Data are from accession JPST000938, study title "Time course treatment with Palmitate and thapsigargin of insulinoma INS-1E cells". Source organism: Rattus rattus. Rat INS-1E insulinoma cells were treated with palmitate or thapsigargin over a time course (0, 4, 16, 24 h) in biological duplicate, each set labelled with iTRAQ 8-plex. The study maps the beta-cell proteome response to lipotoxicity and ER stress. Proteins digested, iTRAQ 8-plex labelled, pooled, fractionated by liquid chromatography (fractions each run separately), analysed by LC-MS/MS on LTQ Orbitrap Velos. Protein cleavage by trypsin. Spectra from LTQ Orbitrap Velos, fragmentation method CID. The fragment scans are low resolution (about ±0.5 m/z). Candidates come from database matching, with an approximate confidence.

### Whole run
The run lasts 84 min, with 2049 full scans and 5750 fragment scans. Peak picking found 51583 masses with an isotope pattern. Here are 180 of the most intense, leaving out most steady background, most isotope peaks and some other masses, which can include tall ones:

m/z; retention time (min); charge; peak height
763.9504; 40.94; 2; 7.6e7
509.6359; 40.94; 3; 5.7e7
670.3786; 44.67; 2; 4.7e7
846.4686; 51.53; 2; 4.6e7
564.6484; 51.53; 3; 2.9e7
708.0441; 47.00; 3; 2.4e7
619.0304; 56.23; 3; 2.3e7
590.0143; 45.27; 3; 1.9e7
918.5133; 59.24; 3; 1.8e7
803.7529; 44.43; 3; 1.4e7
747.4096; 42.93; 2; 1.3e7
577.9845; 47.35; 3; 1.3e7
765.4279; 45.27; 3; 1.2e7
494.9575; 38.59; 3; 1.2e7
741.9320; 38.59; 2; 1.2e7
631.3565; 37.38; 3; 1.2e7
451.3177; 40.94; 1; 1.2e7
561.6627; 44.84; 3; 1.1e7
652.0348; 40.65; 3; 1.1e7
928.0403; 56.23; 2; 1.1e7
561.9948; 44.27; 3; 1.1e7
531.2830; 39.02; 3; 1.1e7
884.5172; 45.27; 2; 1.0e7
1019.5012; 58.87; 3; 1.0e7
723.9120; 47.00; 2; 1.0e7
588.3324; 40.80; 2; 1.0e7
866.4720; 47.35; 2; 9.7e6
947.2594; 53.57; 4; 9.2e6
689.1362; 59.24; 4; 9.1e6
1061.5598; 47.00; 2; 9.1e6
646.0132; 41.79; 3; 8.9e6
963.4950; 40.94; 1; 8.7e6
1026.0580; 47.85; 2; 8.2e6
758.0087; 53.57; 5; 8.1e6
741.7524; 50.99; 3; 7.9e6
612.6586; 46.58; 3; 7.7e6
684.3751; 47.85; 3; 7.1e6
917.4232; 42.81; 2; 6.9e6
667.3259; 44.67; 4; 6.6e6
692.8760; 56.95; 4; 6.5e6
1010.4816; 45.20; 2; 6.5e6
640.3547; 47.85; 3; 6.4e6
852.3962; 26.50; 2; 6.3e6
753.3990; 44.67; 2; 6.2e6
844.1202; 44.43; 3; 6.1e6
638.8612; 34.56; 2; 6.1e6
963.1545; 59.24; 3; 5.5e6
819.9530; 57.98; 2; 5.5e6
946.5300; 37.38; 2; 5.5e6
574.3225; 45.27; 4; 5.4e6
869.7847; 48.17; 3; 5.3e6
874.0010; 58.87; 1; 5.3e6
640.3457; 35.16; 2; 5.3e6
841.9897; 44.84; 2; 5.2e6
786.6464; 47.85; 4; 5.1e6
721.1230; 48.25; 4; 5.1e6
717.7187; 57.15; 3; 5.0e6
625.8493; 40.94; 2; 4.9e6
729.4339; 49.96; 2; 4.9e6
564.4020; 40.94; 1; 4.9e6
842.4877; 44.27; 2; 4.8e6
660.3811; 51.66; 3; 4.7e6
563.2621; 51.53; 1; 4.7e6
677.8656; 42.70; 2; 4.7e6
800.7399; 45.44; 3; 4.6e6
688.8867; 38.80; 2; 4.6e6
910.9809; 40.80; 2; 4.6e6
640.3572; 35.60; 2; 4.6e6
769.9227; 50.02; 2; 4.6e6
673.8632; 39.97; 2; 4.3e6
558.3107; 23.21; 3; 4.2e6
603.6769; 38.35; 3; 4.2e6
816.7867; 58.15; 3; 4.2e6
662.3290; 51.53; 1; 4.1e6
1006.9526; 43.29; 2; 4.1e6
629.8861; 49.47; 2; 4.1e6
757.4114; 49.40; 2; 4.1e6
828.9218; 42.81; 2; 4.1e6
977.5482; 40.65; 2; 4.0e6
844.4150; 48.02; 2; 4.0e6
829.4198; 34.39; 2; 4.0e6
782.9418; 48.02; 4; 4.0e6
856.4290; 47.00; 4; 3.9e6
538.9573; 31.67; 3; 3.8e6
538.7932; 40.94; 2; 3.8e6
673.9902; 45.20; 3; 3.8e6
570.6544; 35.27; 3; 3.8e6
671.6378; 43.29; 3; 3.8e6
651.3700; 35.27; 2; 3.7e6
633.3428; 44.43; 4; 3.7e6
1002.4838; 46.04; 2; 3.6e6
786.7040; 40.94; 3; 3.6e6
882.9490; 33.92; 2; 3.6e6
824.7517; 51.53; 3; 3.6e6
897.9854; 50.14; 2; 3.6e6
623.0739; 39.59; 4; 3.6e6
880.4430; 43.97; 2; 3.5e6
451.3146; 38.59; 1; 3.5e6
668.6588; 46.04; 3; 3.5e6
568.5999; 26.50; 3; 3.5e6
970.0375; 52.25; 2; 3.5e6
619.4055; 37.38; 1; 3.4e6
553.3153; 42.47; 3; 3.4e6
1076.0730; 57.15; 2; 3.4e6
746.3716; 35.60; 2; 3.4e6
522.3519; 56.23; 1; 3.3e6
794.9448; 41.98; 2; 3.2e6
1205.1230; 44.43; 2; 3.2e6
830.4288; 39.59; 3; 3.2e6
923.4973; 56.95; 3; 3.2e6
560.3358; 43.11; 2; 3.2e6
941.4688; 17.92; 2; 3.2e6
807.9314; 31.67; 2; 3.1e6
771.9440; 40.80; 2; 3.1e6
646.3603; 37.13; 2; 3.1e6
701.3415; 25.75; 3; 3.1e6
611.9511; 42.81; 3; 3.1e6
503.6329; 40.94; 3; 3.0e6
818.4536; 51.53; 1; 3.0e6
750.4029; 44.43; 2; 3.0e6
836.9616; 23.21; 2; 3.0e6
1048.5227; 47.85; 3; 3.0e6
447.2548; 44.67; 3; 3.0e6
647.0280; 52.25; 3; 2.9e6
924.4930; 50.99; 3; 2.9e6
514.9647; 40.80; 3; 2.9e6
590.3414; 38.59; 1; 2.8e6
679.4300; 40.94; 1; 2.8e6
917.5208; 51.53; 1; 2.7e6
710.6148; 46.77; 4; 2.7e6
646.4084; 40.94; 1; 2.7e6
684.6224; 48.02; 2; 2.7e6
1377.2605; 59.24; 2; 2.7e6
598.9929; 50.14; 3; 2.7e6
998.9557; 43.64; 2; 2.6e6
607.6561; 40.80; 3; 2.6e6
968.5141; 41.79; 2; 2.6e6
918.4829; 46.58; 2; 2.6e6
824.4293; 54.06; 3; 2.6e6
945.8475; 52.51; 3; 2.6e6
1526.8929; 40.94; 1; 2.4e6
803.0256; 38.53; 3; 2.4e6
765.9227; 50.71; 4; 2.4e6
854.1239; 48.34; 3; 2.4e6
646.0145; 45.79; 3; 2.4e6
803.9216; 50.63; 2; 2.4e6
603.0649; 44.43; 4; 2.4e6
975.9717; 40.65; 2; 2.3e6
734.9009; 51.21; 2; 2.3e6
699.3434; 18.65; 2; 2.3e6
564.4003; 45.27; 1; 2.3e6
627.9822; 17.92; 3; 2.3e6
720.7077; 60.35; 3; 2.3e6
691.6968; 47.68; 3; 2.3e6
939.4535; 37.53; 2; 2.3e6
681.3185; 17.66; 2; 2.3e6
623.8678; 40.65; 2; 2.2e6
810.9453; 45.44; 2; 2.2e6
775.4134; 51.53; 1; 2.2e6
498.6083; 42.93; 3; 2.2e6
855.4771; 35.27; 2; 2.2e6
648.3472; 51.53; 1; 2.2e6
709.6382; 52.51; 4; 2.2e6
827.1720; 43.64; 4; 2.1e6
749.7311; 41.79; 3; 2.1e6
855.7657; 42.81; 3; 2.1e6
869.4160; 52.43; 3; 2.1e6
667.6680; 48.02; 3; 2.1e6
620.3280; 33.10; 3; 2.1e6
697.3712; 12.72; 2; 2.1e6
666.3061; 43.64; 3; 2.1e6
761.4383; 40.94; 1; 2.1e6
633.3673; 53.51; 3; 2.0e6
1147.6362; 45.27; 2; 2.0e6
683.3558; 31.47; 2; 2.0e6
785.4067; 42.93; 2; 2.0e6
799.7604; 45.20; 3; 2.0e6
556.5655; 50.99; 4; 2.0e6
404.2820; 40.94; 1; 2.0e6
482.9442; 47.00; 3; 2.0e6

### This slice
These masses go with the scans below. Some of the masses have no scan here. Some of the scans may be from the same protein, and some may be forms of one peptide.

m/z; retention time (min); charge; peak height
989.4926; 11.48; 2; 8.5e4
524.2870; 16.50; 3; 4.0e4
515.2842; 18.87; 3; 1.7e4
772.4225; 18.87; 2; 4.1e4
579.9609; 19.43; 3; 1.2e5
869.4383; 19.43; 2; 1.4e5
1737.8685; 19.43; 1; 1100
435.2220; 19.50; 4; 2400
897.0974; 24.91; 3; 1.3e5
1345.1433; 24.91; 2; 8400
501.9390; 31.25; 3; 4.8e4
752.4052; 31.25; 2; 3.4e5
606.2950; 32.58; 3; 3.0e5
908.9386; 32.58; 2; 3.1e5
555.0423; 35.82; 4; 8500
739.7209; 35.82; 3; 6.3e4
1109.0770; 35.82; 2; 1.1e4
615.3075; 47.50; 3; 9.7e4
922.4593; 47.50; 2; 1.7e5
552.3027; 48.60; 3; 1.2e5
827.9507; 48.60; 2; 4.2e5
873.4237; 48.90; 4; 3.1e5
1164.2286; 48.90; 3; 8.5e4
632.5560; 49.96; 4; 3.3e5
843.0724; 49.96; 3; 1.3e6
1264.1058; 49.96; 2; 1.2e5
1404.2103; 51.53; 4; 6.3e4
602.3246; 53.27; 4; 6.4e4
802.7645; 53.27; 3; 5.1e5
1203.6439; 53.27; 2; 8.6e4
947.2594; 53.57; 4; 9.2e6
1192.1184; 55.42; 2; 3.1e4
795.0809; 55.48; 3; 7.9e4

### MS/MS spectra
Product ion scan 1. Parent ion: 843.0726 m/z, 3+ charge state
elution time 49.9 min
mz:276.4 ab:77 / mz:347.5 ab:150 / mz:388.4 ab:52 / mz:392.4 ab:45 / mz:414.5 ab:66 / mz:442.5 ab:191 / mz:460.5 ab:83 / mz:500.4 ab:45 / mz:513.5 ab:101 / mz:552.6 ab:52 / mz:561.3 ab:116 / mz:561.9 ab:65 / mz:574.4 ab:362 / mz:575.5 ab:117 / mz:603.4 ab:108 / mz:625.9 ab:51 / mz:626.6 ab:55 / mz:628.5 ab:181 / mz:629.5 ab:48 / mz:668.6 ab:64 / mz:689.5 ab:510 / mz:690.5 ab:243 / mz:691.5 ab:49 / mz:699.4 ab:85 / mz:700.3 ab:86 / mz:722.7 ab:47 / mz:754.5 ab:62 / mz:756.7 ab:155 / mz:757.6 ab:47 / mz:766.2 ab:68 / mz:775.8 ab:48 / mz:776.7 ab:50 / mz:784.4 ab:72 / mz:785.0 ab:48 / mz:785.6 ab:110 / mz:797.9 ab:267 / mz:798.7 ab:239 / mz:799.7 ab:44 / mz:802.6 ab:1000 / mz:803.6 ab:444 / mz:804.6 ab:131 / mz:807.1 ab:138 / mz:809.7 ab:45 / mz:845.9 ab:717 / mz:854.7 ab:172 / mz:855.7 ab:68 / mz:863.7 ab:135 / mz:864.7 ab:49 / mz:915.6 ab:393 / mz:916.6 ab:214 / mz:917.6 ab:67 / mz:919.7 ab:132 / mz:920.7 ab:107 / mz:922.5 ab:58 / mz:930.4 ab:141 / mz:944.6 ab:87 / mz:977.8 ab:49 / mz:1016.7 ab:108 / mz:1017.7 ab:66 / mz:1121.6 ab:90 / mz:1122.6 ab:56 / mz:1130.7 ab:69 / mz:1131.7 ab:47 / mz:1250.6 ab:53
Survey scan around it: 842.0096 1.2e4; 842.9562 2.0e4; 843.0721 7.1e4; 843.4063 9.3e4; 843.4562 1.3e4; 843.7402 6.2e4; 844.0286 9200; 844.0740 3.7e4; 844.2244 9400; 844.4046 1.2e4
Peptide call: (+304.21)-HADGSFSDEM(+15.99)NTILDNLATR (prob. 0.99)
From: Pro-glucagon (Gcg, P06883, Rattus norvegicus)
Annotation: 802.6 -> y7; 689.5 -> y6; 803.6 -> y7 isotope; 915.6 -> y8; 574.4 -> y5; 690.5 -> y6 isotope; 916.6 -> y8 isotope; 442.5 -> b1 or y4-H2O; 628.5 -> b3; 854.7 -> b13-H2O++; 756.7 -> b11++; 347.5 -> y3; 807.1 -> b12++; 863.7 -> b13++; 919.7 -> b6; 575.5 -> y5 isotope; 561.3 -> b8++; 785.6 -> y7-NH3; 1016.7 -> y9; 513.5 -> b2; 1121.6 -> b8; 699.4 -> b10++; 460.5 -> y4; 276.4 -> y2; 1130.7 -> y10; 414.5 -> a1; 1017.7 -> y9 isotope; 754.5 -> b5-H2O; 1122.6 -> b8 isotope; 1250.6 -> b9; 977.8 -> b15++; 629.5 -> b3 isotope; 1131.7 -> y10 isotope

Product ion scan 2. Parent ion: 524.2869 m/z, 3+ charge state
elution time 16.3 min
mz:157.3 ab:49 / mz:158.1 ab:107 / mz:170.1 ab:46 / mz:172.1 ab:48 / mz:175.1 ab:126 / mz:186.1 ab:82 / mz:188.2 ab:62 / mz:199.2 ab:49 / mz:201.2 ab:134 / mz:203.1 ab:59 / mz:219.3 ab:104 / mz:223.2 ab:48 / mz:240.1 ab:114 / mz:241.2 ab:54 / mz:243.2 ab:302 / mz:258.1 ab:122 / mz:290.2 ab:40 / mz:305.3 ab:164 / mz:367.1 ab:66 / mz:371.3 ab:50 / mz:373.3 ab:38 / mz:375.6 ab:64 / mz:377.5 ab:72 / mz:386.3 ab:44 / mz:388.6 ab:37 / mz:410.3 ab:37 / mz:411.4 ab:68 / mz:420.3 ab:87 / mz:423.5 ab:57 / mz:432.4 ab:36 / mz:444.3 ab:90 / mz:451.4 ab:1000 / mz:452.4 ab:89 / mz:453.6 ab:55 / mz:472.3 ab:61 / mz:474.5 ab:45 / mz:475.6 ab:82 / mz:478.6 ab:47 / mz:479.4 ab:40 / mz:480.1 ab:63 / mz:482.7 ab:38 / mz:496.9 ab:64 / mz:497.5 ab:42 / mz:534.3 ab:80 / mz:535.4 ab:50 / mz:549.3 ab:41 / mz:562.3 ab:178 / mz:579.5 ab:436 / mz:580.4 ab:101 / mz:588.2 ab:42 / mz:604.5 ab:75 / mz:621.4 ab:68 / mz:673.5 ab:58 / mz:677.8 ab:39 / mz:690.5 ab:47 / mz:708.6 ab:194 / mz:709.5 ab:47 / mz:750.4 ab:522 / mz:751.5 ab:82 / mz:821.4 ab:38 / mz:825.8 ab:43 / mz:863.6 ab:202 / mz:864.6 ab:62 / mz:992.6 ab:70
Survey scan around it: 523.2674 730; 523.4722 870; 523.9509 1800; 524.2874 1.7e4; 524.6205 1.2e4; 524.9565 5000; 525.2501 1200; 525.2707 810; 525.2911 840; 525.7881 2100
Peptide call: (+304.21)-DNSELEQK(+304.21) (prob. 0.99)
From: DNA repair protein RAD50 (Rad50, Q9JIL8, Rattus norvegicus)
Annotation: 451.4 -> y1; 750.4 -> b4; 579.5 -> y2; 863.6 -> b5; 708.6 -> y3; 562.3 -> y2-NH3; 580.4 -> y2 isotope; 452.4 -> y1 isotope; 420.3 -> b1; 751.5 -> b4 isotope; 475.6 -> y5++; 534.3 -> b2; 992.6 -> b6; 621.4 -> b3; 411.4 -> y4++; 496.9 -> b6++; 864.6 -> b5 isotope; 709.5 -> y3 isotope; 690.5 -> y3-H2O; 432.4 -> b5++

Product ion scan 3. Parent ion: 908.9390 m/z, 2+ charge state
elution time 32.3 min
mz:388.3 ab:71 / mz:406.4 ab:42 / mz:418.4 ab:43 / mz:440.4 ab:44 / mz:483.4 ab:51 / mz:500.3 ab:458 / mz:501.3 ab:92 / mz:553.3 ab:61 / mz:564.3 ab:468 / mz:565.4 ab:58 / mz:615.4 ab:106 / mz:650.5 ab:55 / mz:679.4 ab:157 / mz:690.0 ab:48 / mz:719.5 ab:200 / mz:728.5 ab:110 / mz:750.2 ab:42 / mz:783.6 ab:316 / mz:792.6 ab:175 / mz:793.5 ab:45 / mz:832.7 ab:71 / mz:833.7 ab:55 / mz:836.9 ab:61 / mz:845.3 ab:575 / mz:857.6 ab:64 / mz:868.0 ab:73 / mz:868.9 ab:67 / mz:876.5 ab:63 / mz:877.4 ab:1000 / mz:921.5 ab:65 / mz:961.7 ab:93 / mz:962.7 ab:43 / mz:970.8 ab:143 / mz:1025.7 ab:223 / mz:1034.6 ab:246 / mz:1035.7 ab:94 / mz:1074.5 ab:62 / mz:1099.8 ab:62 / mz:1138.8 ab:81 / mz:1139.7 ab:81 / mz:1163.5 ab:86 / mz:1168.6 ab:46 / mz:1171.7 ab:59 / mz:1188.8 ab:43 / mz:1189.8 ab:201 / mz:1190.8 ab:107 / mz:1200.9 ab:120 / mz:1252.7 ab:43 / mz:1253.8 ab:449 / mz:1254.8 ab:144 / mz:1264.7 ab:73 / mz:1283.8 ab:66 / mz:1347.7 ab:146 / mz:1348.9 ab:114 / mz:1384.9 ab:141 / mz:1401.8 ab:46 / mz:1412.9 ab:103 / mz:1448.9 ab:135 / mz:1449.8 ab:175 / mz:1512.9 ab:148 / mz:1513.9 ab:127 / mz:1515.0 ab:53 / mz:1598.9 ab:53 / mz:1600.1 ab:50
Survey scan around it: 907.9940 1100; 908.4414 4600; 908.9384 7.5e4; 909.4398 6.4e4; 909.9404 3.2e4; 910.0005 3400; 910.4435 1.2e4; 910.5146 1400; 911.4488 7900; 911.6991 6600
Peptide call: (+304.21)-TM(+15.99)TELEIDM(+15.99)NQR (prob. 0.99)
From: Ubiquitin carboxyl-terminal hydrolase (Usp5, A6ILL7, Rattus norvegicus)
Annotation: 564.3 -> y4; 1253.8 -> b8; 783.6 -> b4; 1034.6 -> y8; 1025.7 -> b6; 792.6 -> y6; 679.4 -> y5; 1254.8 -> b8 isotope; 1035.7 -> y8 isotope; 1163.5 -> y9; 1138.8 -> b7; 1264.7 -> y10; 921.5 -> y7; 553.3 -> b2; 565.4 -> y4 isotope; 793.5 -> y6 isotope; 406.4 -> b1

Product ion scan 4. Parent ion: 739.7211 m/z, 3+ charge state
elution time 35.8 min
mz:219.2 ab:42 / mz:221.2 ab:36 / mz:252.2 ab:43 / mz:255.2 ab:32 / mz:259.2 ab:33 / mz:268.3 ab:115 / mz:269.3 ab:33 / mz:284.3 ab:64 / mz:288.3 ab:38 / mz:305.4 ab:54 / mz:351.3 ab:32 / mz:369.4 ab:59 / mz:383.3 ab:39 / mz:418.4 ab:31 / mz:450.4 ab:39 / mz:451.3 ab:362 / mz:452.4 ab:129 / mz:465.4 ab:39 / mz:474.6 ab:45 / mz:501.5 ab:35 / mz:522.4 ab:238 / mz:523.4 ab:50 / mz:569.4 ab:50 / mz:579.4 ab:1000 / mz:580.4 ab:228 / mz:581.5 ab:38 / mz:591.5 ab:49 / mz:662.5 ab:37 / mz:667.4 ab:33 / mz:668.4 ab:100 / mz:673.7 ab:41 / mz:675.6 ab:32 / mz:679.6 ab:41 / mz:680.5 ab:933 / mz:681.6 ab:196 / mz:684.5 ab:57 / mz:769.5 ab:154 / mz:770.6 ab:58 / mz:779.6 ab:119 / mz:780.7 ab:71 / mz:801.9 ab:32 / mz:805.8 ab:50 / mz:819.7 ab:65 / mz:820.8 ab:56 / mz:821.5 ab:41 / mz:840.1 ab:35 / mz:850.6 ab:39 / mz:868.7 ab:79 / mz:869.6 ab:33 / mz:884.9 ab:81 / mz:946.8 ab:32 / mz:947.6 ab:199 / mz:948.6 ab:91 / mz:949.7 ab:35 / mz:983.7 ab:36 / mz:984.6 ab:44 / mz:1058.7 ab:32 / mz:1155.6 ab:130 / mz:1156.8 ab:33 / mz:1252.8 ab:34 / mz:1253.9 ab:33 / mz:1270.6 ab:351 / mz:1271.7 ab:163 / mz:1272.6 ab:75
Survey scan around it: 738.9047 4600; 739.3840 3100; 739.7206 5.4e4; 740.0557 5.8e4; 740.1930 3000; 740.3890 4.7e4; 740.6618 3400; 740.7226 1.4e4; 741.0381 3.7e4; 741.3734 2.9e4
Peptide call: (+304.21)-M(+15.99)SESLDTADPAVTGAK(+304.21) (prob. 0.99)
From: Ras-related protein Rab-3A (Rab3a, P63012, Rattus norvegicus)
Annotation: 579.4 -> y3; 680.5 -> y4; 451.3 -> y1; 1270.6 -> b9; 522.4 -> y2; 580.4 -> y3 isotope; 947.6 -> y7; 681.6 -> y4 isotope; 1271.7 -> b9 isotope; 769.5 -> b12++; 1155.6 -> b8; 452.4 -> y1 isotope; 779.6 -> y5; 668.4 -> b3; 948.6 -> y7 isotope; 780.7 -> y5 isotope; 684.5 -> b10++; 523.4 -> y2 isotope; 850.6 -> y6; 662.5 -> y4-H2O; 983.7 -> b6; 1156.8 -> b8 isotope

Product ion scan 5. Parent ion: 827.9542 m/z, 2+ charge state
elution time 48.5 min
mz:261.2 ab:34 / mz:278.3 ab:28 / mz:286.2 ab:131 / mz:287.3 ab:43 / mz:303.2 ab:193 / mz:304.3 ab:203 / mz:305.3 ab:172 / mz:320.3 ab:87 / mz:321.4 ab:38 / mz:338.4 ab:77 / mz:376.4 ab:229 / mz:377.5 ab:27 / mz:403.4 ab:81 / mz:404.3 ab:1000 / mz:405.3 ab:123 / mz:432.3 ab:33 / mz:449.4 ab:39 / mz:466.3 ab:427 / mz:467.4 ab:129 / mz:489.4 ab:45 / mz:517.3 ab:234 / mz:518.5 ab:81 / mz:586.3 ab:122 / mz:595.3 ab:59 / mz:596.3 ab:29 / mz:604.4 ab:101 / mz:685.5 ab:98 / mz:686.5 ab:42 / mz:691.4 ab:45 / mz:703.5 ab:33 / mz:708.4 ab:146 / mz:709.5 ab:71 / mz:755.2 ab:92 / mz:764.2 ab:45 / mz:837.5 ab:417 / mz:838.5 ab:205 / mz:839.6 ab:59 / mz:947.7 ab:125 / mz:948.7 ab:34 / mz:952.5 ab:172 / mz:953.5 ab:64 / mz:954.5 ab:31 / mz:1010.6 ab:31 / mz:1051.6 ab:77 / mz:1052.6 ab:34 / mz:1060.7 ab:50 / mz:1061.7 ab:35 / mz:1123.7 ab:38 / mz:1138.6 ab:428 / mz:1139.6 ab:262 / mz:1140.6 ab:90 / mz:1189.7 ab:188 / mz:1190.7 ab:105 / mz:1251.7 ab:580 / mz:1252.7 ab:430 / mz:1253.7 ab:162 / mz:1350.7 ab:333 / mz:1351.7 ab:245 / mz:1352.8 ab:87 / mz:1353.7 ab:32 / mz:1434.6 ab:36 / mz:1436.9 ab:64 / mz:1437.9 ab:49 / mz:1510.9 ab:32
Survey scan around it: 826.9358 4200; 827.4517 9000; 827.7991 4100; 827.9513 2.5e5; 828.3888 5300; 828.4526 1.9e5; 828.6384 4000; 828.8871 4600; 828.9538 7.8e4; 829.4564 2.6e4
Peptide call: (+304.21)-VISVDELEYRQ (prob. 0.99)
From: Eukaryotic translation initiation factor 4E nuclear import factor 1 (Eif4enif1, A0A8I6A9M0, Rattus norvegicus)
Annotation: 404.3 -> b1; 1251.7 -> y10; 1252.7 -> y10 isotope; 1138.6 -> y9; 466.3 -> y3; 837.5 -> y6; 1139.6 -> y9 isotope; 517.3 -> b2; 376.4 -> a1; 838.5 -> y6 isotope; 303.2 -> y2; 1189.7 -> b8; 952.5 -> y7; 708.4 -> y5; 286.2 -> y2-NH3; 467.4 -> y3 isotope; 947.7 -> b6; 405.3 -> b1 isotope; 586.3 -> b3-H2O; 1190.7 -> b8 isotope; 604.4 -> b3; 685.5 -> b4-H2O; 755.2 -> b10++; 1352.8 -> b9; 518.5 -> b2 isotope; 1051.6 -> y8; 709.5 -> y5 isotope; 953.5 -> y7 isotope; 595.3 -> y4; 1060.7 -> b7; 489.4 -> a2; 691.4 -> y5-NH3; 449.4 -> y3-NH3; 1061.7 -> b7 isotope; 1052.6 -> y8 isotope; 948.7 -> b6 isotope; 703.5 -> b4; 1353.7 -> b9 isotope; 596.3 -> y4 isotope

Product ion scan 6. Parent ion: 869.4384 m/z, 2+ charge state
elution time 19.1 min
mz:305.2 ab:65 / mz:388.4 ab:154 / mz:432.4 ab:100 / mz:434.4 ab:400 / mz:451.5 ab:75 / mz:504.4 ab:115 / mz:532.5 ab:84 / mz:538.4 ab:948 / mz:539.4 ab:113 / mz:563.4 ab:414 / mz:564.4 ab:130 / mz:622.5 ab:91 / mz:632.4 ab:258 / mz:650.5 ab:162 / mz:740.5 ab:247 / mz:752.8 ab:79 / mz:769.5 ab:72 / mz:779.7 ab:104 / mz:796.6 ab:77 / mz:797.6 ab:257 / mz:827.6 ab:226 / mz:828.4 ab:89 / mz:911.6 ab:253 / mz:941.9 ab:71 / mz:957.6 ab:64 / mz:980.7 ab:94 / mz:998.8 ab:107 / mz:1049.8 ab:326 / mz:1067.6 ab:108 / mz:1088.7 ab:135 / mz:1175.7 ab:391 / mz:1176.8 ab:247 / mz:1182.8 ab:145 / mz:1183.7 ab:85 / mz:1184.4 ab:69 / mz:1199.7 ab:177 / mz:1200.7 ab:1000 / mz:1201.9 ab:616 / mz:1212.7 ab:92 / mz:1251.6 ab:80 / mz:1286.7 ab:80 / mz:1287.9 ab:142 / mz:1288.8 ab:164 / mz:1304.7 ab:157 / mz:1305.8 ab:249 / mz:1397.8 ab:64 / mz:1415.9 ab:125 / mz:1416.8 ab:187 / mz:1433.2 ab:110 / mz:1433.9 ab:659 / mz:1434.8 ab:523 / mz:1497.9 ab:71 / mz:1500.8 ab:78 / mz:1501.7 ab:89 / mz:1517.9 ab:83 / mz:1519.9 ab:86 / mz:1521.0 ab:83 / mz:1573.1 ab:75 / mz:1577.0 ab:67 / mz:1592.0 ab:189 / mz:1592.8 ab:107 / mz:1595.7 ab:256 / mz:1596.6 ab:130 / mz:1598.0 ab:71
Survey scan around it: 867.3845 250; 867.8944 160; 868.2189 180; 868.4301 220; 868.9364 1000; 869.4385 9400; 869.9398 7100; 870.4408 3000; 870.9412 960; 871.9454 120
Peptide call: (+304.21)-EESFNSSDSK(+304.21) (prob. 0.99)
From: Ribosome quality control complex subunit NEMF (Nemf, A0A8I6A9M7, Rattus norvegicus)
Annotation: 1200.7 -> b8; 538.4 -> y2; 563.4 -> b2; 434.4 -> b1; 1175.7 -> y8; 632.4 -> b3-H2O; 797.6 -> b4; 911.6 -> b5; 1176.8 -> y8 isotope; 740.5 -> y4; 827.6 -> y5; 650.5 -> b3; 1304.7 -> y9; 1287.9 -> b9; 1088.7 -> y7; 564.4 -> b2 isotope; 539.4 -> y2 isotope; 1067.6 -> b7-H2O; 998.8 -> b6; 779.7 -> b4-H2O; 980.7 -> b6-H2O; 622.5 -> a3; 1286.7 -> y9-H2O; 451.5 -> y1; 769.5 -> a4

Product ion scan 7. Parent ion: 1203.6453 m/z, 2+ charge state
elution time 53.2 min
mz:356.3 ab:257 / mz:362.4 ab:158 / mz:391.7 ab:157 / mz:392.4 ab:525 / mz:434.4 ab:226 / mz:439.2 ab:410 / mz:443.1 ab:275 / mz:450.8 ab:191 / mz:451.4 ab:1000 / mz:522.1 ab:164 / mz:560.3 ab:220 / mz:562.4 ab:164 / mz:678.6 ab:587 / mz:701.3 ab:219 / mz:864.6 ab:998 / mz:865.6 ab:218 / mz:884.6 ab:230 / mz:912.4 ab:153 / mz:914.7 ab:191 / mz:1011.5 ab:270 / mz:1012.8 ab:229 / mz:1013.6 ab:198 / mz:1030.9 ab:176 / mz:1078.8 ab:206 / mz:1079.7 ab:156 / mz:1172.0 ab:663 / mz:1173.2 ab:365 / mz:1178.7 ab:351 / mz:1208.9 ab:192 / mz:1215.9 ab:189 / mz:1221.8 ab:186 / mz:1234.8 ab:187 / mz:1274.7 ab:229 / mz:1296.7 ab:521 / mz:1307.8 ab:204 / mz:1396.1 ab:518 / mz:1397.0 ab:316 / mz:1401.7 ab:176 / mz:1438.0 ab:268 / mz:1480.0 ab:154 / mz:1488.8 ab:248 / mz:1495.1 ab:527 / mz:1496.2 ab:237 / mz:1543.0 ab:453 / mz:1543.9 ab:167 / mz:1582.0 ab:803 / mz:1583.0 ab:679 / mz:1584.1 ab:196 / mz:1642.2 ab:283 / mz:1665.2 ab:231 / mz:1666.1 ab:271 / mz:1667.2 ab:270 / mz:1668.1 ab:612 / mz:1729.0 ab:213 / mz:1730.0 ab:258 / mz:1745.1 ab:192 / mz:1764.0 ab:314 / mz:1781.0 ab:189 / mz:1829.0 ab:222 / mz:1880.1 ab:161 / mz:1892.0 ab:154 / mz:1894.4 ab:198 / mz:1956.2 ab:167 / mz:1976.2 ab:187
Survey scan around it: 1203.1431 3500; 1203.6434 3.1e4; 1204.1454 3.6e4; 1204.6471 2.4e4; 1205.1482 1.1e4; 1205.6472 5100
Peptide call: (+42.01)-SM(+15.99)EDPFFVVK(+304.21)GEVQK(+304.21) (prob. 0.99)
From: Syntaxin-6 (Stx6, Q63635, Rattus norvegicus)
Annotation: 451.4 -> y1; 864.6 -> y5; 1582.0 -> b11-H2O; 1583.0 -> b11-H2O isotope; 678.6 -> y3; 1495.1 -> y8; 1296.7 -> y6; 1396.1 -> y7; 1543.0 -> b10; 1397.0 -> y7 isotope; 1642.2 -> y9; 1011.5 -> b8; 1730.0 -> b12 isotope; 1496.2 -> y8 isotope; 434.4 -> y1-NH3; 865.6 -> y5 isotope; 1729.0 -> b12; 914.7 -> b13++; 1543.9 -> b10 isotope; 1956.2 -> b14; 562.4 -> y2-NH3; 912.4 -> b7

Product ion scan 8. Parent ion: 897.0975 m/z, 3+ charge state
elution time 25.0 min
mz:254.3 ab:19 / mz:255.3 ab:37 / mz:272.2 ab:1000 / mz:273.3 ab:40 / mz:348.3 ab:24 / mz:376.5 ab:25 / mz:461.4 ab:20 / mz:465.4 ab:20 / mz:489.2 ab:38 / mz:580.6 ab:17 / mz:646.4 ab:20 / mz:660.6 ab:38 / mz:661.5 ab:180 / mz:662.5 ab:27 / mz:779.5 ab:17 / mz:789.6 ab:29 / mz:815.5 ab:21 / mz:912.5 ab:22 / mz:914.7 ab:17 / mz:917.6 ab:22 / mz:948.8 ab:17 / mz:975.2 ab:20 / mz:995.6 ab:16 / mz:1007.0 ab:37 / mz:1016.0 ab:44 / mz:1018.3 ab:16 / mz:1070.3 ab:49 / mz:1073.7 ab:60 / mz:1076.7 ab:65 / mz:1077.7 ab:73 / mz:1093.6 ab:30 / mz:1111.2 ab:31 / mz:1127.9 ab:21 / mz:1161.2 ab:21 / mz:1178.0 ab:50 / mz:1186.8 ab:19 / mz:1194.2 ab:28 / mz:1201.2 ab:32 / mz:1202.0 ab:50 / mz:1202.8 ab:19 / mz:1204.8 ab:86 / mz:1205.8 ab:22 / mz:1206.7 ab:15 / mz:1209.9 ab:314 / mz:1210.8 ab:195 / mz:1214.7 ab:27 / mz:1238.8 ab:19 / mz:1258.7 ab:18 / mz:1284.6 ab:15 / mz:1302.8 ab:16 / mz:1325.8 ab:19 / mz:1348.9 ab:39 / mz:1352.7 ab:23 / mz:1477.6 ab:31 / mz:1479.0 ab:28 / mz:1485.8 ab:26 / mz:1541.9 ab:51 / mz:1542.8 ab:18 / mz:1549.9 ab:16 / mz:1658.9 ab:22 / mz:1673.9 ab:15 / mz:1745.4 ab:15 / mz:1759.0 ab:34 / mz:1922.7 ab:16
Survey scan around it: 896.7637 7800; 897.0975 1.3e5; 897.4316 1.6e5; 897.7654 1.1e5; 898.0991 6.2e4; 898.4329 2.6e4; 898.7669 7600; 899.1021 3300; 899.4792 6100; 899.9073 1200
Peptide call: (+304.21)-ALGDTDAQQHM(+15.99)QGVQETATDPR (prob. 0.99)
From: Hyccin PI4KA lipid kinase complex subunit 1 (Hycc1, A0A0G2K3C7, Rattus norvegicus)
Annotation: 272.2 -> y2; 1209.9 -> b20++; 661.5 -> b4; 1204.8 -> b9; 1076.7 -> b8; 1073.7 -> y10; 1016.0 -> b16++; 1348.9 -> y12; 660.6 -> y6; 255.3 -> y2-NH3; 789.6 -> y7; 662.5 -> b4 isotope; 1485.8 -> y13; 376.5 -> b1; 348.3 -> a1; 917.6 -> y8; 1205.8 -> b9 isotope; 461.4 -> a2; 1673.9 -> b13

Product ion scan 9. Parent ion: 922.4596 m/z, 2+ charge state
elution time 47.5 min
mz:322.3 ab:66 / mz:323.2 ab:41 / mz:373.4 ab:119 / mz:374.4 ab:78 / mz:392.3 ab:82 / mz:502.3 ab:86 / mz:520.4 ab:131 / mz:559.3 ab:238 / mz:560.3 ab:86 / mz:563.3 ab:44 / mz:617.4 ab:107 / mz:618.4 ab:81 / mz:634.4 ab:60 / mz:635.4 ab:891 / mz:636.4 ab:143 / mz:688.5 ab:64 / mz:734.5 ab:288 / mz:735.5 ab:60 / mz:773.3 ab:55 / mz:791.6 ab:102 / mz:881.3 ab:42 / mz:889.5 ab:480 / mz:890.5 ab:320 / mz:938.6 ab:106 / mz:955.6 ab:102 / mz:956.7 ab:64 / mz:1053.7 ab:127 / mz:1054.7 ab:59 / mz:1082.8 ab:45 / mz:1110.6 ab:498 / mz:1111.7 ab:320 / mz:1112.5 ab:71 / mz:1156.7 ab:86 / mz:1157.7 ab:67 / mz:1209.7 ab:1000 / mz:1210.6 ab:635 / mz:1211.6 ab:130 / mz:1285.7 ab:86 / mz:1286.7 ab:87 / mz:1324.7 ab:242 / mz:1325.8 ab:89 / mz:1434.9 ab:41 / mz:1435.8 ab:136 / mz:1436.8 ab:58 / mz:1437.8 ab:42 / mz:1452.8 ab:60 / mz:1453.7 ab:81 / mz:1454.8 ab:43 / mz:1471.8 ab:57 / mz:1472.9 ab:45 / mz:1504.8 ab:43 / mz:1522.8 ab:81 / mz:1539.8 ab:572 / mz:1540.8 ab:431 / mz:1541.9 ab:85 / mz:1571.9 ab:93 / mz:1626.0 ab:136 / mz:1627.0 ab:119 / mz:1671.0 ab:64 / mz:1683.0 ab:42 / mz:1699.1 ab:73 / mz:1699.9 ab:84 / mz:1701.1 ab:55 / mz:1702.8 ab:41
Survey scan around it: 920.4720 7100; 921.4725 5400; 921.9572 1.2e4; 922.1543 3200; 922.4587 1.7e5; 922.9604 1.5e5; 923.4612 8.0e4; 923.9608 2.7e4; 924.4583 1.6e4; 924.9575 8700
Peptide call: (+304.21)-SQDVGFW(+31.99)EGEVVR (prob. 0.90)
From: LIM domain and actin-binding protein 1 (Lima1, F1LR10, Rattus norvegicus)
Annotation: 1209.7 -> y10; 635.4 -> b3; 1210.6 -> y10 isotope; 1110.6 -> y9; 889.5 -> y7-NH3; 890.5 -> y7-NH3 isotope; 1111.7 -> y9 isotope; 734.5 -> b4; 1324.7 -> y11; 559.3 -> y5; 636.4 -> b3 isotope; 1435.8 -> y12-NH3; 520.4 -> b2; 1053.7 -> y8; 373.4 -> y3; 617.4 -> b3-H2O; 938.6 -> b6; 791.6 -> b5; 1325.8 -> y11 isotope; 1286.7 -> b8 isotope; 1156.7 -> b7; 1285.7 -> b8; 560.3 -> y5 isotope; 502.3 -> y4 or b2-H2O; 392.3 -> b1; 1453.7 -> b10-H2O; 1157.7 -> b7 isotope; 688.5 -> y6; 735.5 -> b4 isotope; 1452.8 -> y12; 1054.7 -> y8 isotope; 1436.8 -> y12-NH3 isotope; 1471.8 -> b10; 1472.9 -> b10 isotope

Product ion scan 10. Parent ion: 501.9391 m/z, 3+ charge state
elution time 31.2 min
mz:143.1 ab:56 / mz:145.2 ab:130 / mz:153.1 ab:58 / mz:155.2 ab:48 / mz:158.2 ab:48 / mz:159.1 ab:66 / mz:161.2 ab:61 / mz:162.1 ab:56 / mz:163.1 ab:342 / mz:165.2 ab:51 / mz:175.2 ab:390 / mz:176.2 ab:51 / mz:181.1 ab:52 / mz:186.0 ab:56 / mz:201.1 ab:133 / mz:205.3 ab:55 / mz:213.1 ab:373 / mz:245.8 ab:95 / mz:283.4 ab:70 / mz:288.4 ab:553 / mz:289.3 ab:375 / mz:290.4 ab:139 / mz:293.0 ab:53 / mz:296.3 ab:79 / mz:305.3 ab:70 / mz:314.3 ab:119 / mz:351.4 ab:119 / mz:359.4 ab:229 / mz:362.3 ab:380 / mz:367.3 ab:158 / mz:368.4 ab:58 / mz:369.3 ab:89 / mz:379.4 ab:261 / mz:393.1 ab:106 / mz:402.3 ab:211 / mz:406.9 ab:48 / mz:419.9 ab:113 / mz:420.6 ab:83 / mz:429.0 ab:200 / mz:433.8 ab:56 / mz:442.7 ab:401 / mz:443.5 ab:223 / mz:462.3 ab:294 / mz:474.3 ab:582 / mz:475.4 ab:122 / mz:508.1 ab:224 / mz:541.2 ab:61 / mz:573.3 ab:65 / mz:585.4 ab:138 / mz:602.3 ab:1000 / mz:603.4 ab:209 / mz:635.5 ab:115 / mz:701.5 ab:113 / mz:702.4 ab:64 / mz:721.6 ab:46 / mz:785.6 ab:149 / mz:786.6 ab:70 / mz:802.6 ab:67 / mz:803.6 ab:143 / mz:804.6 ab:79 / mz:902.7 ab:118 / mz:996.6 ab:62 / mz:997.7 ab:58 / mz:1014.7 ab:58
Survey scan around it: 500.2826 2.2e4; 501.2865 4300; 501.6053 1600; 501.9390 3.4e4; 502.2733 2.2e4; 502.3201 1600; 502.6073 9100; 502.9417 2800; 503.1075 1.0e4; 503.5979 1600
Peptide call: (+304.21)-GQPDTVQDALR (prob. 0.99)
From: Tyrosine-protein phosphatase non-receptor type 23 (Ptpn23, O88902, Rattus norvegicus)
Annotation: 602.3 -> y5; 474.3 -> y4; 288.4 -> y2; 442.7 -> b6-H2O++; 175.2 -> y1; 362.3 -> b1; 462.3 -> a2; 508.1 -> y9++; 603.4 -> y5 isotope; 803.6 -> b5; 475.4 -> y4 isotope; 351.4 -> y6++; 701.5 -> y6; 245.8 -> b2++; 804.6 -> b5 isotope; 802.6 -> y7; 573.3 -> b8++; 702.4 -> b4; 1014.7 -> y9; 158.2 -> y1-NH3

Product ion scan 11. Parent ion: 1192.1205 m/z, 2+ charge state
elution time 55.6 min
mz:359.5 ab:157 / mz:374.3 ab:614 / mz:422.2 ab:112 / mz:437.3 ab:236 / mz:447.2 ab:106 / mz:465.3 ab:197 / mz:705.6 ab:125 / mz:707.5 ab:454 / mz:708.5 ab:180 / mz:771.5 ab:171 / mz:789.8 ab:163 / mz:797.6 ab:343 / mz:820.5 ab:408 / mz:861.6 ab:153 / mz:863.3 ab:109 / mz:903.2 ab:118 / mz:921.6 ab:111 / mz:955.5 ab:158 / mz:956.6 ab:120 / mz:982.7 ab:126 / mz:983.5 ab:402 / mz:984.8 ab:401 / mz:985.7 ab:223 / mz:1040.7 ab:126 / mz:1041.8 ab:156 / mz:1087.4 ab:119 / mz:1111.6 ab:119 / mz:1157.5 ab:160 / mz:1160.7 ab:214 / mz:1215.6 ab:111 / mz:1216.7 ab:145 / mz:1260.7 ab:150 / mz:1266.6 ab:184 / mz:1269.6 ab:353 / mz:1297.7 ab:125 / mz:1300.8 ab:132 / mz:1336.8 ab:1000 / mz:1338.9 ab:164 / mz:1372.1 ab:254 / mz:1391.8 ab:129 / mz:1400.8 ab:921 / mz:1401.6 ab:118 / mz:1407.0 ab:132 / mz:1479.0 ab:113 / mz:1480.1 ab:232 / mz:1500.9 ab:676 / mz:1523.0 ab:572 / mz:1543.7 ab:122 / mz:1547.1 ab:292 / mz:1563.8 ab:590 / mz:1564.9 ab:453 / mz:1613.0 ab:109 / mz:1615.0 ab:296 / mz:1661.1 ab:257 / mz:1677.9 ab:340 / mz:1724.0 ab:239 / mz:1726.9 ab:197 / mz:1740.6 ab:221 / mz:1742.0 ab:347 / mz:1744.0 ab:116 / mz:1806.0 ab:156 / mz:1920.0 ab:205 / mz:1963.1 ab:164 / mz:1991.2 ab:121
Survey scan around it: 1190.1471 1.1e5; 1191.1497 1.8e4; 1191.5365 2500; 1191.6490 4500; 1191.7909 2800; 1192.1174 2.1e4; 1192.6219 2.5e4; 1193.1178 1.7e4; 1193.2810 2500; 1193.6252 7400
Peptide call: (+304.21)-C(+57.02)LEIYPQQADAM(+15.99)ELLLR (prob. 0.99)
From: Ribosomal oxygenase 1 (Riox1, D3ZU57, Rattus norvegicus)
Annotation: 1336.8 -> b8; 1400.8 -> y12; 1563.8 -> y13; 1523.0 -> b10; 707.5 -> b3; 1564.9 -> y13 isotope; 820.5 -> b4; 983.5 -> b5; 437.3 -> a1; 465.3 -> b1; 708.5 -> b3 isotope; 955.5 -> a5; 1806.0 -> y15; 861.6 -> y7

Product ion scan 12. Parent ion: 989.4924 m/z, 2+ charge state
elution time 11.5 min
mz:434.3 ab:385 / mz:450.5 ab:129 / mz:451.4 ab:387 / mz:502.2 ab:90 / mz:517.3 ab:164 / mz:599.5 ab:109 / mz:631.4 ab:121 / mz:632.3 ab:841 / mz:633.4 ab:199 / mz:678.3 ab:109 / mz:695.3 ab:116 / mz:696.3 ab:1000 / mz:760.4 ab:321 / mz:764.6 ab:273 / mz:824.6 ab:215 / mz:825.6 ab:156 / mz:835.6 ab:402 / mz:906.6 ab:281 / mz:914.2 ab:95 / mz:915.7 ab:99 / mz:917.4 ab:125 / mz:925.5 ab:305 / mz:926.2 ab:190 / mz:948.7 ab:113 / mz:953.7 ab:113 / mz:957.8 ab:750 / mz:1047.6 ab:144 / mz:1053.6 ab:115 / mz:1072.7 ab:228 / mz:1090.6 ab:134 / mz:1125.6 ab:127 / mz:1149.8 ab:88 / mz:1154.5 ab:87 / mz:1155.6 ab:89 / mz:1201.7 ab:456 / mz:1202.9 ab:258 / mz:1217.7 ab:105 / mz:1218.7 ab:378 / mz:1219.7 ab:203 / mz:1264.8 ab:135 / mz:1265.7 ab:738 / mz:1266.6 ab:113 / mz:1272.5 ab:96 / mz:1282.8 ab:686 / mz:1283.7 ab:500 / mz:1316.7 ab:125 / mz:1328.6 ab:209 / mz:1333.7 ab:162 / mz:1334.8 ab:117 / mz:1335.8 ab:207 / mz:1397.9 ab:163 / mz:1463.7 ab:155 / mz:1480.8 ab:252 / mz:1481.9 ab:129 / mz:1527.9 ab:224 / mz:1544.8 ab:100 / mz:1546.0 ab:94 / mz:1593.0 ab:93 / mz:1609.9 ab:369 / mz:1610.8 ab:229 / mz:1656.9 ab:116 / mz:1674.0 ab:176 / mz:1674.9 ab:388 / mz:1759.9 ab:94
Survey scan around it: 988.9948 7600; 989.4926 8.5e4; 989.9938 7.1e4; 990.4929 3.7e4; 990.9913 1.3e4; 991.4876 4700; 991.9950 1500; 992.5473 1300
Peptide call: (+304.21)-EM(+15.99)DQTM(+15.99)AANAQK(+304.21) (prob. 0.99)
From: UMP-CMP kinase (Cmpk1, Q4KM73, Rattus norvegicus)
Annotation: 696.3 -> b3; 1265.7 -> y9-NH3; 1282.8 -> y9; 1283.7 -> y9 isotope; 835.6 -> y5; 451.4 -> y1; 434.3 -> b1; 925.5 -> b5; 906.6 -> y6; 764.6 -> y4; 1072.7 -> b6; 824.6 -> b4; 1328.6 -> b9; 1397.9 -> y10; 1125.6 -> b7-H2O; 1053.6 -> y7; 1266.6 -> y9-NH3 isotope; 678.3 -> b3-H2O; 1544.8 -> y11; 1546.0 -> y11 isotope; 1154.5 -> y8

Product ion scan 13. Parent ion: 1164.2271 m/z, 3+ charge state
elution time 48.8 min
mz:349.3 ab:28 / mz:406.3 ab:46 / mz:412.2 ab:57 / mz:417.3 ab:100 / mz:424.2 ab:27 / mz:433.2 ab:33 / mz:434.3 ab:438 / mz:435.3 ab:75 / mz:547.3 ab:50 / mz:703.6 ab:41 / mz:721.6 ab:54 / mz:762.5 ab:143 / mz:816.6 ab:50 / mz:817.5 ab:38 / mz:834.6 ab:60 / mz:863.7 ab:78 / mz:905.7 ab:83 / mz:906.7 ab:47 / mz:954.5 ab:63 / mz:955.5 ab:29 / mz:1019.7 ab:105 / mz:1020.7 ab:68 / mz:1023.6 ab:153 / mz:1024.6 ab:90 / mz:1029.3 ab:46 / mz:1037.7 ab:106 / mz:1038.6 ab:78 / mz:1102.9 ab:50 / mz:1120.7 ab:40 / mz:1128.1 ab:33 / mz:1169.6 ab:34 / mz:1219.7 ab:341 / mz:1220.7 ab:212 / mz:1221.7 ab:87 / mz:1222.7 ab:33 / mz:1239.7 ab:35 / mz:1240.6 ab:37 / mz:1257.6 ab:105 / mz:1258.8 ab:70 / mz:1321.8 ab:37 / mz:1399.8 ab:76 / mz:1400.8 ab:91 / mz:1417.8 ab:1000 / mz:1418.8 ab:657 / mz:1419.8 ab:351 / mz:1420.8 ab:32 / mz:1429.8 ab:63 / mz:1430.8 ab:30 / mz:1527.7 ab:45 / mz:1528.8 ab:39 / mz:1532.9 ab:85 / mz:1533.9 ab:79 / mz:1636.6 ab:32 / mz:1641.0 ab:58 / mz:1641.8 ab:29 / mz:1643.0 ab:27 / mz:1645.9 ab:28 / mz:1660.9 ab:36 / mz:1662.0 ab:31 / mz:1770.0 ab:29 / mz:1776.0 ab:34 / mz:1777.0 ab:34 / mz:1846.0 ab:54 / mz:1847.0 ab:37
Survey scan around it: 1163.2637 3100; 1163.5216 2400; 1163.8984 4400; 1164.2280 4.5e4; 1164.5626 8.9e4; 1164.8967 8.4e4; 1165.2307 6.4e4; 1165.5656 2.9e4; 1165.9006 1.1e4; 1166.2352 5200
Peptide call: (+304.21)-EISSIANTHGDSEANQDPTPVC(+57.02)TPTFLER (prob. 0.99)
From: MKI67 FHA domain-interacting nucleolar phosphoprotein (Nifk, Q5RJM0, Rattus norvegicus)
Annotation: 1417.8 -> y12; 1418.8 -> y12 isotope; 434.3 -> b1; 1219.7 -> y10; 1220.7 -> y10 isotope; 1023.6 -> y8; 762.5 -> y6; 1037.7 -> b17++; 1019.7 -> b7; 1257.6 -> b9; 417.3 -> y3; 1400.8 -> y12-NH3; 1024.6 -> y8 isotope; 1532.9 -> y13; 905.7 -> b6; 1533.9 -> y13 isotope; 863.7 -> y7; 1399.8 -> y12-H2O; 435.3 -> b1 isotope; 1258.8 -> b9 isotope; 1020.7 -> b7 isotope; 1429.8 -> b11; 834.6 -> b5; 1846.0 -> y16; 721.6 -> b4; 816.6 -> b5-H2O; 906.7 -> b6 isotope; 406.3 -> a1; 703.6 -> b4-H2O; 1120.7 -> b8; 1847.0 -> y16 isotope; 1660.9 -> y14; 1239.7 -> b9-H2O; 1662.0 -> y14 isotope; 1430.8 -> b11 isotope; 1645.9 -> b13

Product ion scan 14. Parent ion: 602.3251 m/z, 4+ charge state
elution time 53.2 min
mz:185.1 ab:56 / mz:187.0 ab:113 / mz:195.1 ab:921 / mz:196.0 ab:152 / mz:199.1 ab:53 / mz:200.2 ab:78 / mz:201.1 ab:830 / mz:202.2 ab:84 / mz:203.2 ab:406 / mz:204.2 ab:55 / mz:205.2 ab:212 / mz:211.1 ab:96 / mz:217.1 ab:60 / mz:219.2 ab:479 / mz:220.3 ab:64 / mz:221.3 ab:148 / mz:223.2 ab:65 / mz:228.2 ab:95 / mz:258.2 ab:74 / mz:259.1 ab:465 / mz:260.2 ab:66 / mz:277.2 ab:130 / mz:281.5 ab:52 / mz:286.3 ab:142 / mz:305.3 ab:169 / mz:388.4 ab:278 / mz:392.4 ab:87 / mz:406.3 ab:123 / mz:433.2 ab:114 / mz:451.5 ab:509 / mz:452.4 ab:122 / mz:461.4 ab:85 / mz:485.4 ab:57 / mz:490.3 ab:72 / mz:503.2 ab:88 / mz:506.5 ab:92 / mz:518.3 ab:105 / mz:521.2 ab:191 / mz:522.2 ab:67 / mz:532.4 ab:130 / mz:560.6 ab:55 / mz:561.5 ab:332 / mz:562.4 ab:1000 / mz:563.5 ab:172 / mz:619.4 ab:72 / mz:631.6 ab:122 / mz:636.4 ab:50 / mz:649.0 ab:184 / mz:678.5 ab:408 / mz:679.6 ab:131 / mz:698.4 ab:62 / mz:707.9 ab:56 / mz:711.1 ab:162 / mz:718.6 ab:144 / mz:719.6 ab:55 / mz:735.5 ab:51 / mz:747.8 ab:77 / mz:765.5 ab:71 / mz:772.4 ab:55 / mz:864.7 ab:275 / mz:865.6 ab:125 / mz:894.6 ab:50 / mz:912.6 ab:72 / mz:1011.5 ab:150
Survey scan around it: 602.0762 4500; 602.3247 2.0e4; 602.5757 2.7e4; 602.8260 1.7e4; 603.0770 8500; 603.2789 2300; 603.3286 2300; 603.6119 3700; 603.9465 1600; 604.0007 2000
The same neutral mass as scan 7, in a different charge state and at about the same time. Recurring here: that scan's b8, y1, y3 and y5.
Peptide call: (+42.01)-SM(+15.99)EDPFFVVK(+304.21)GEVQK(+304.21) (prob. 0.99)
From: Syntaxin-6 (Stx6, Q63635, Rattus norvegicus)
Annotation: 562.4 -> y2-NH3; 451.5 -> y1; 259.1 -> b2-H2O; 678.5 -> y3; 561.5 -> y2-H2O; 864.7 -> y5; 521.2 -> b4; 649.0 -> y6++; 563.5 -> y2-NH3 isotope; 711.1 -> y13+++; 1011.5 -> b8; 679.6 -> y3 isotope; 277.2 -> b2; 865.6 -> y5 isotope; 406.3 -> b3; 452.4 -> y1 isotope; 506.5 -> b8++; 503.2 -> b4-H2O; 522.2 -> b4 isotope

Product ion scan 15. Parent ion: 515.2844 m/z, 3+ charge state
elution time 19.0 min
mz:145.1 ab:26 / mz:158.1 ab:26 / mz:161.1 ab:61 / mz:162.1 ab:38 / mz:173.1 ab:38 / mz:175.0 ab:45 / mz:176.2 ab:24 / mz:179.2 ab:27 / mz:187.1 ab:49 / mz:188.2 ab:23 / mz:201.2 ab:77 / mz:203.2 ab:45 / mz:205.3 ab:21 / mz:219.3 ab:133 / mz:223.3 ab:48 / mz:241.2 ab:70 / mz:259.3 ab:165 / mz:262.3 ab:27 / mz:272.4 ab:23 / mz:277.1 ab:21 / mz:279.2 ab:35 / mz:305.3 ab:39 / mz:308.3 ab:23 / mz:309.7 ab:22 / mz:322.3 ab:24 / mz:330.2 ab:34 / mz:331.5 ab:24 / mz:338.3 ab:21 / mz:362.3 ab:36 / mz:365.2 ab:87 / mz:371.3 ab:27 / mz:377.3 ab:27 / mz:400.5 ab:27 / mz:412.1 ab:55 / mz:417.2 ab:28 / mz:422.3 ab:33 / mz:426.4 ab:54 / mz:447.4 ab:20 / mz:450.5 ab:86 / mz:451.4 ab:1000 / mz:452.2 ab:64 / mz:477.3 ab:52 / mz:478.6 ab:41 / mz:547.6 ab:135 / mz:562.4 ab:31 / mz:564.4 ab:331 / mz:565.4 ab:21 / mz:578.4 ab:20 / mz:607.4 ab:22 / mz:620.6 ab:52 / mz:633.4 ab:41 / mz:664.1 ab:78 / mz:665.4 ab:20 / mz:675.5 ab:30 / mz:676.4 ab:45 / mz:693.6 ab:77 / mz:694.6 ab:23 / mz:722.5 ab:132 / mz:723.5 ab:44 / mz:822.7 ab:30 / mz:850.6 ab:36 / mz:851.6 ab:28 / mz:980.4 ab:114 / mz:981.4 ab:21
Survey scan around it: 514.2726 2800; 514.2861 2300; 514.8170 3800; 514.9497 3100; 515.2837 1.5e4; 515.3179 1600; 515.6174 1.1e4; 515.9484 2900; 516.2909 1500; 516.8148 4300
Peptide call: (+304.21)-GDSSAEELK(+304.21) (prob. 0.99)
From: Large ribosomal subunit protein eL13 (Rpl13, P41123, Rattus norvegicus)
Annotation: 451.4 -> y1; 564.4 -> y2 or b3; 547.6 -> b8++; 722.5 -> b5; 980.4 -> b7 or y6; 693.6 -> y3; 452.2 -> y1 isotope; 477.3 -> b2; 723.5 -> b5 isotope; 362.3 -> b1; 675.5 -> y3-H2O; 694.6 -> y3 isotope; 447.4 -> y5++

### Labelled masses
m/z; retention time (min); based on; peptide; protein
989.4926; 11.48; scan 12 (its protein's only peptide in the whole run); (+304.21)-EM(+15.99)DQTM(+15.99)AANAQK(+304.21); Cmpk1 (rests on one peptide)
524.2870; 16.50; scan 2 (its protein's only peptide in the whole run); (+304.21)-DNSELEQK(+304.21); Rad50 (rests on one peptide)
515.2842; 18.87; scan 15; (+304.21)-GDSSAEELK(+304.21); Rpl13
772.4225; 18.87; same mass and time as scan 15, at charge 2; (+304.21)-GDSSAEELK(+304.21); Rpl13
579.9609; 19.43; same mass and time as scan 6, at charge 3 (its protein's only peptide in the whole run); (+304.21)-EESFNSSDSK(+304.21); Nemf (rests on one peptide)
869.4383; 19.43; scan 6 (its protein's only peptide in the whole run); (+304.21)-EESFNSSDSK(+304.21); Nemf (rests on one peptide)
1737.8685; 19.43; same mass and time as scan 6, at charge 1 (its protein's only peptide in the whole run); (+304.21)-EESFNSSDSK(+304.21); Nemf (rests on one peptide)
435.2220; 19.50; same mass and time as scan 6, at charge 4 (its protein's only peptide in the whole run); (+304.21)-EESFNSSDSK(+304.21); Nemf (rests on one peptide)
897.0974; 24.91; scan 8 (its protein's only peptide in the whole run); (+304.21)-ALGDTDAQQHM(+15.99)QGVQETATDPR; Hycc1 (rests on one peptide)
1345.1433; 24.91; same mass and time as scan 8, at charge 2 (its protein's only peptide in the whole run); (+304.21)-ALGDTDAQQHM(+15.99)QGVQETATDPR; Hycc1 (rests on one peptide)
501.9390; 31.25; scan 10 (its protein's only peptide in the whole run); (+304.21)-GQPDTVQDALR; Ptpn23 (rests on one peptide)
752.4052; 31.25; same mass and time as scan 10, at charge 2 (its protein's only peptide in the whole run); (+304.21)-GQPDTVQDALR; Ptpn23 (rests on one peptide)
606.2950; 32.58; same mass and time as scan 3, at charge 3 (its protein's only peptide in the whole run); (+304.21)-TM(+15.99)TELEIDM(+15.99)NQR; Usp5 (rests on one peptide)
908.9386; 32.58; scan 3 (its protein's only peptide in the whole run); (+304.21)-TM(+15.99)TELEIDM(+15.99)NQR; Usp5 (rests on one peptide)
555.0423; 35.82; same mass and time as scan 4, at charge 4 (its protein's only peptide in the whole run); (+304.21)-M(+15.99)SESLDTADPAVTGAK(+304.21); Rab3a (rests on one peptide)
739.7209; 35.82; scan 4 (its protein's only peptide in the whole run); (+304.21)-M(+15.99)SESLDTADPAVTGAK(+304.21); Rab3a (rests on one peptide)
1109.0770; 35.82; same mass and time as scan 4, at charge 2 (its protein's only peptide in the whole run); (+304.21)-M(+15.99)SESLDTADPAVTGAK(+304.21); Rab3a (rests on one peptide)
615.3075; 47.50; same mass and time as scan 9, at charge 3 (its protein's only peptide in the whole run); (+304.21)-SQDVGFW(+31.99)EGEVVR; Lima1 (rests on one peptide)
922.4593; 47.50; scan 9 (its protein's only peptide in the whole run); (+304.21)-SQDVGFW(+31.99)EGEVVR; Lima1 (rests on one peptide)
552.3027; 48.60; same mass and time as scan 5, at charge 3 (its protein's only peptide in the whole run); (+304.21)-VISVDELEYRQ; Eif4enif1 (rests on one peptide)
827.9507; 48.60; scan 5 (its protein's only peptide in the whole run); (+304.21)-VISVDELEYRQ; Eif4enif1 (rests on one peptide)
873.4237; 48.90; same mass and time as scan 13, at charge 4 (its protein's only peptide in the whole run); (+304.21)-EISSIANTHGDSEANQDPTPVC(+57.02)TPTFLER; Nifk (rests on one peptide)
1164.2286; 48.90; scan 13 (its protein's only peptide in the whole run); (+304.21)-EISSIANTHGDSEANQDPTPVC(+57.02)TPTFLER; Nifk (rests on one peptide)
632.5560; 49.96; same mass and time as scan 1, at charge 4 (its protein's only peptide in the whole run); (+304.21)-HADGSFSDEM(+15.99)NTILDNLATR; Gcg (rests on one peptide)
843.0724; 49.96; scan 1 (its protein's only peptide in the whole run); (+304.21)-HADGSFSDEM(+15.99)NTILDNLATR; Gcg (rests on one peptide)
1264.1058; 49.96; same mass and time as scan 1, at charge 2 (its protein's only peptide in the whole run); (+304.21)-HADGSFSDEM(+15.99)NTILDNLATR; Gcg (rests on one peptide)
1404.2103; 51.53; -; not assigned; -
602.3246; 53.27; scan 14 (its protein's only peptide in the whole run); (+42.01)-SM(+15.99)EDPFFVVK(+304.21)GEVQK(+304.21); Stx6 (rests on one peptide)
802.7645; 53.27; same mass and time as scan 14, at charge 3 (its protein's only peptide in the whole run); (+42.01)-SM(+15.99)EDPFFVVK(+304.21)GEVQK(+304.21); Stx6 (rests on one peptide)
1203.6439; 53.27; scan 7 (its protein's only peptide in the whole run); (+42.01)-SM(+15.99)EDPFFVVK(+304.21)GEVQK(+304.21); Stx6 (rests on one peptide)
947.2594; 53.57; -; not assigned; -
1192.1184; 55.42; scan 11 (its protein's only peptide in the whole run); (+304.21)-C(+57.02)LEIYPQQADAM(+15.99)ELLLR; Riox1 (rests on one peptide)
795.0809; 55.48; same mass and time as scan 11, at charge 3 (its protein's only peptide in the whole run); (+304.21)-C(+57.02)LEIYPQQADAM(+15.99)ELLLR; Riox1 (rests on one peptide)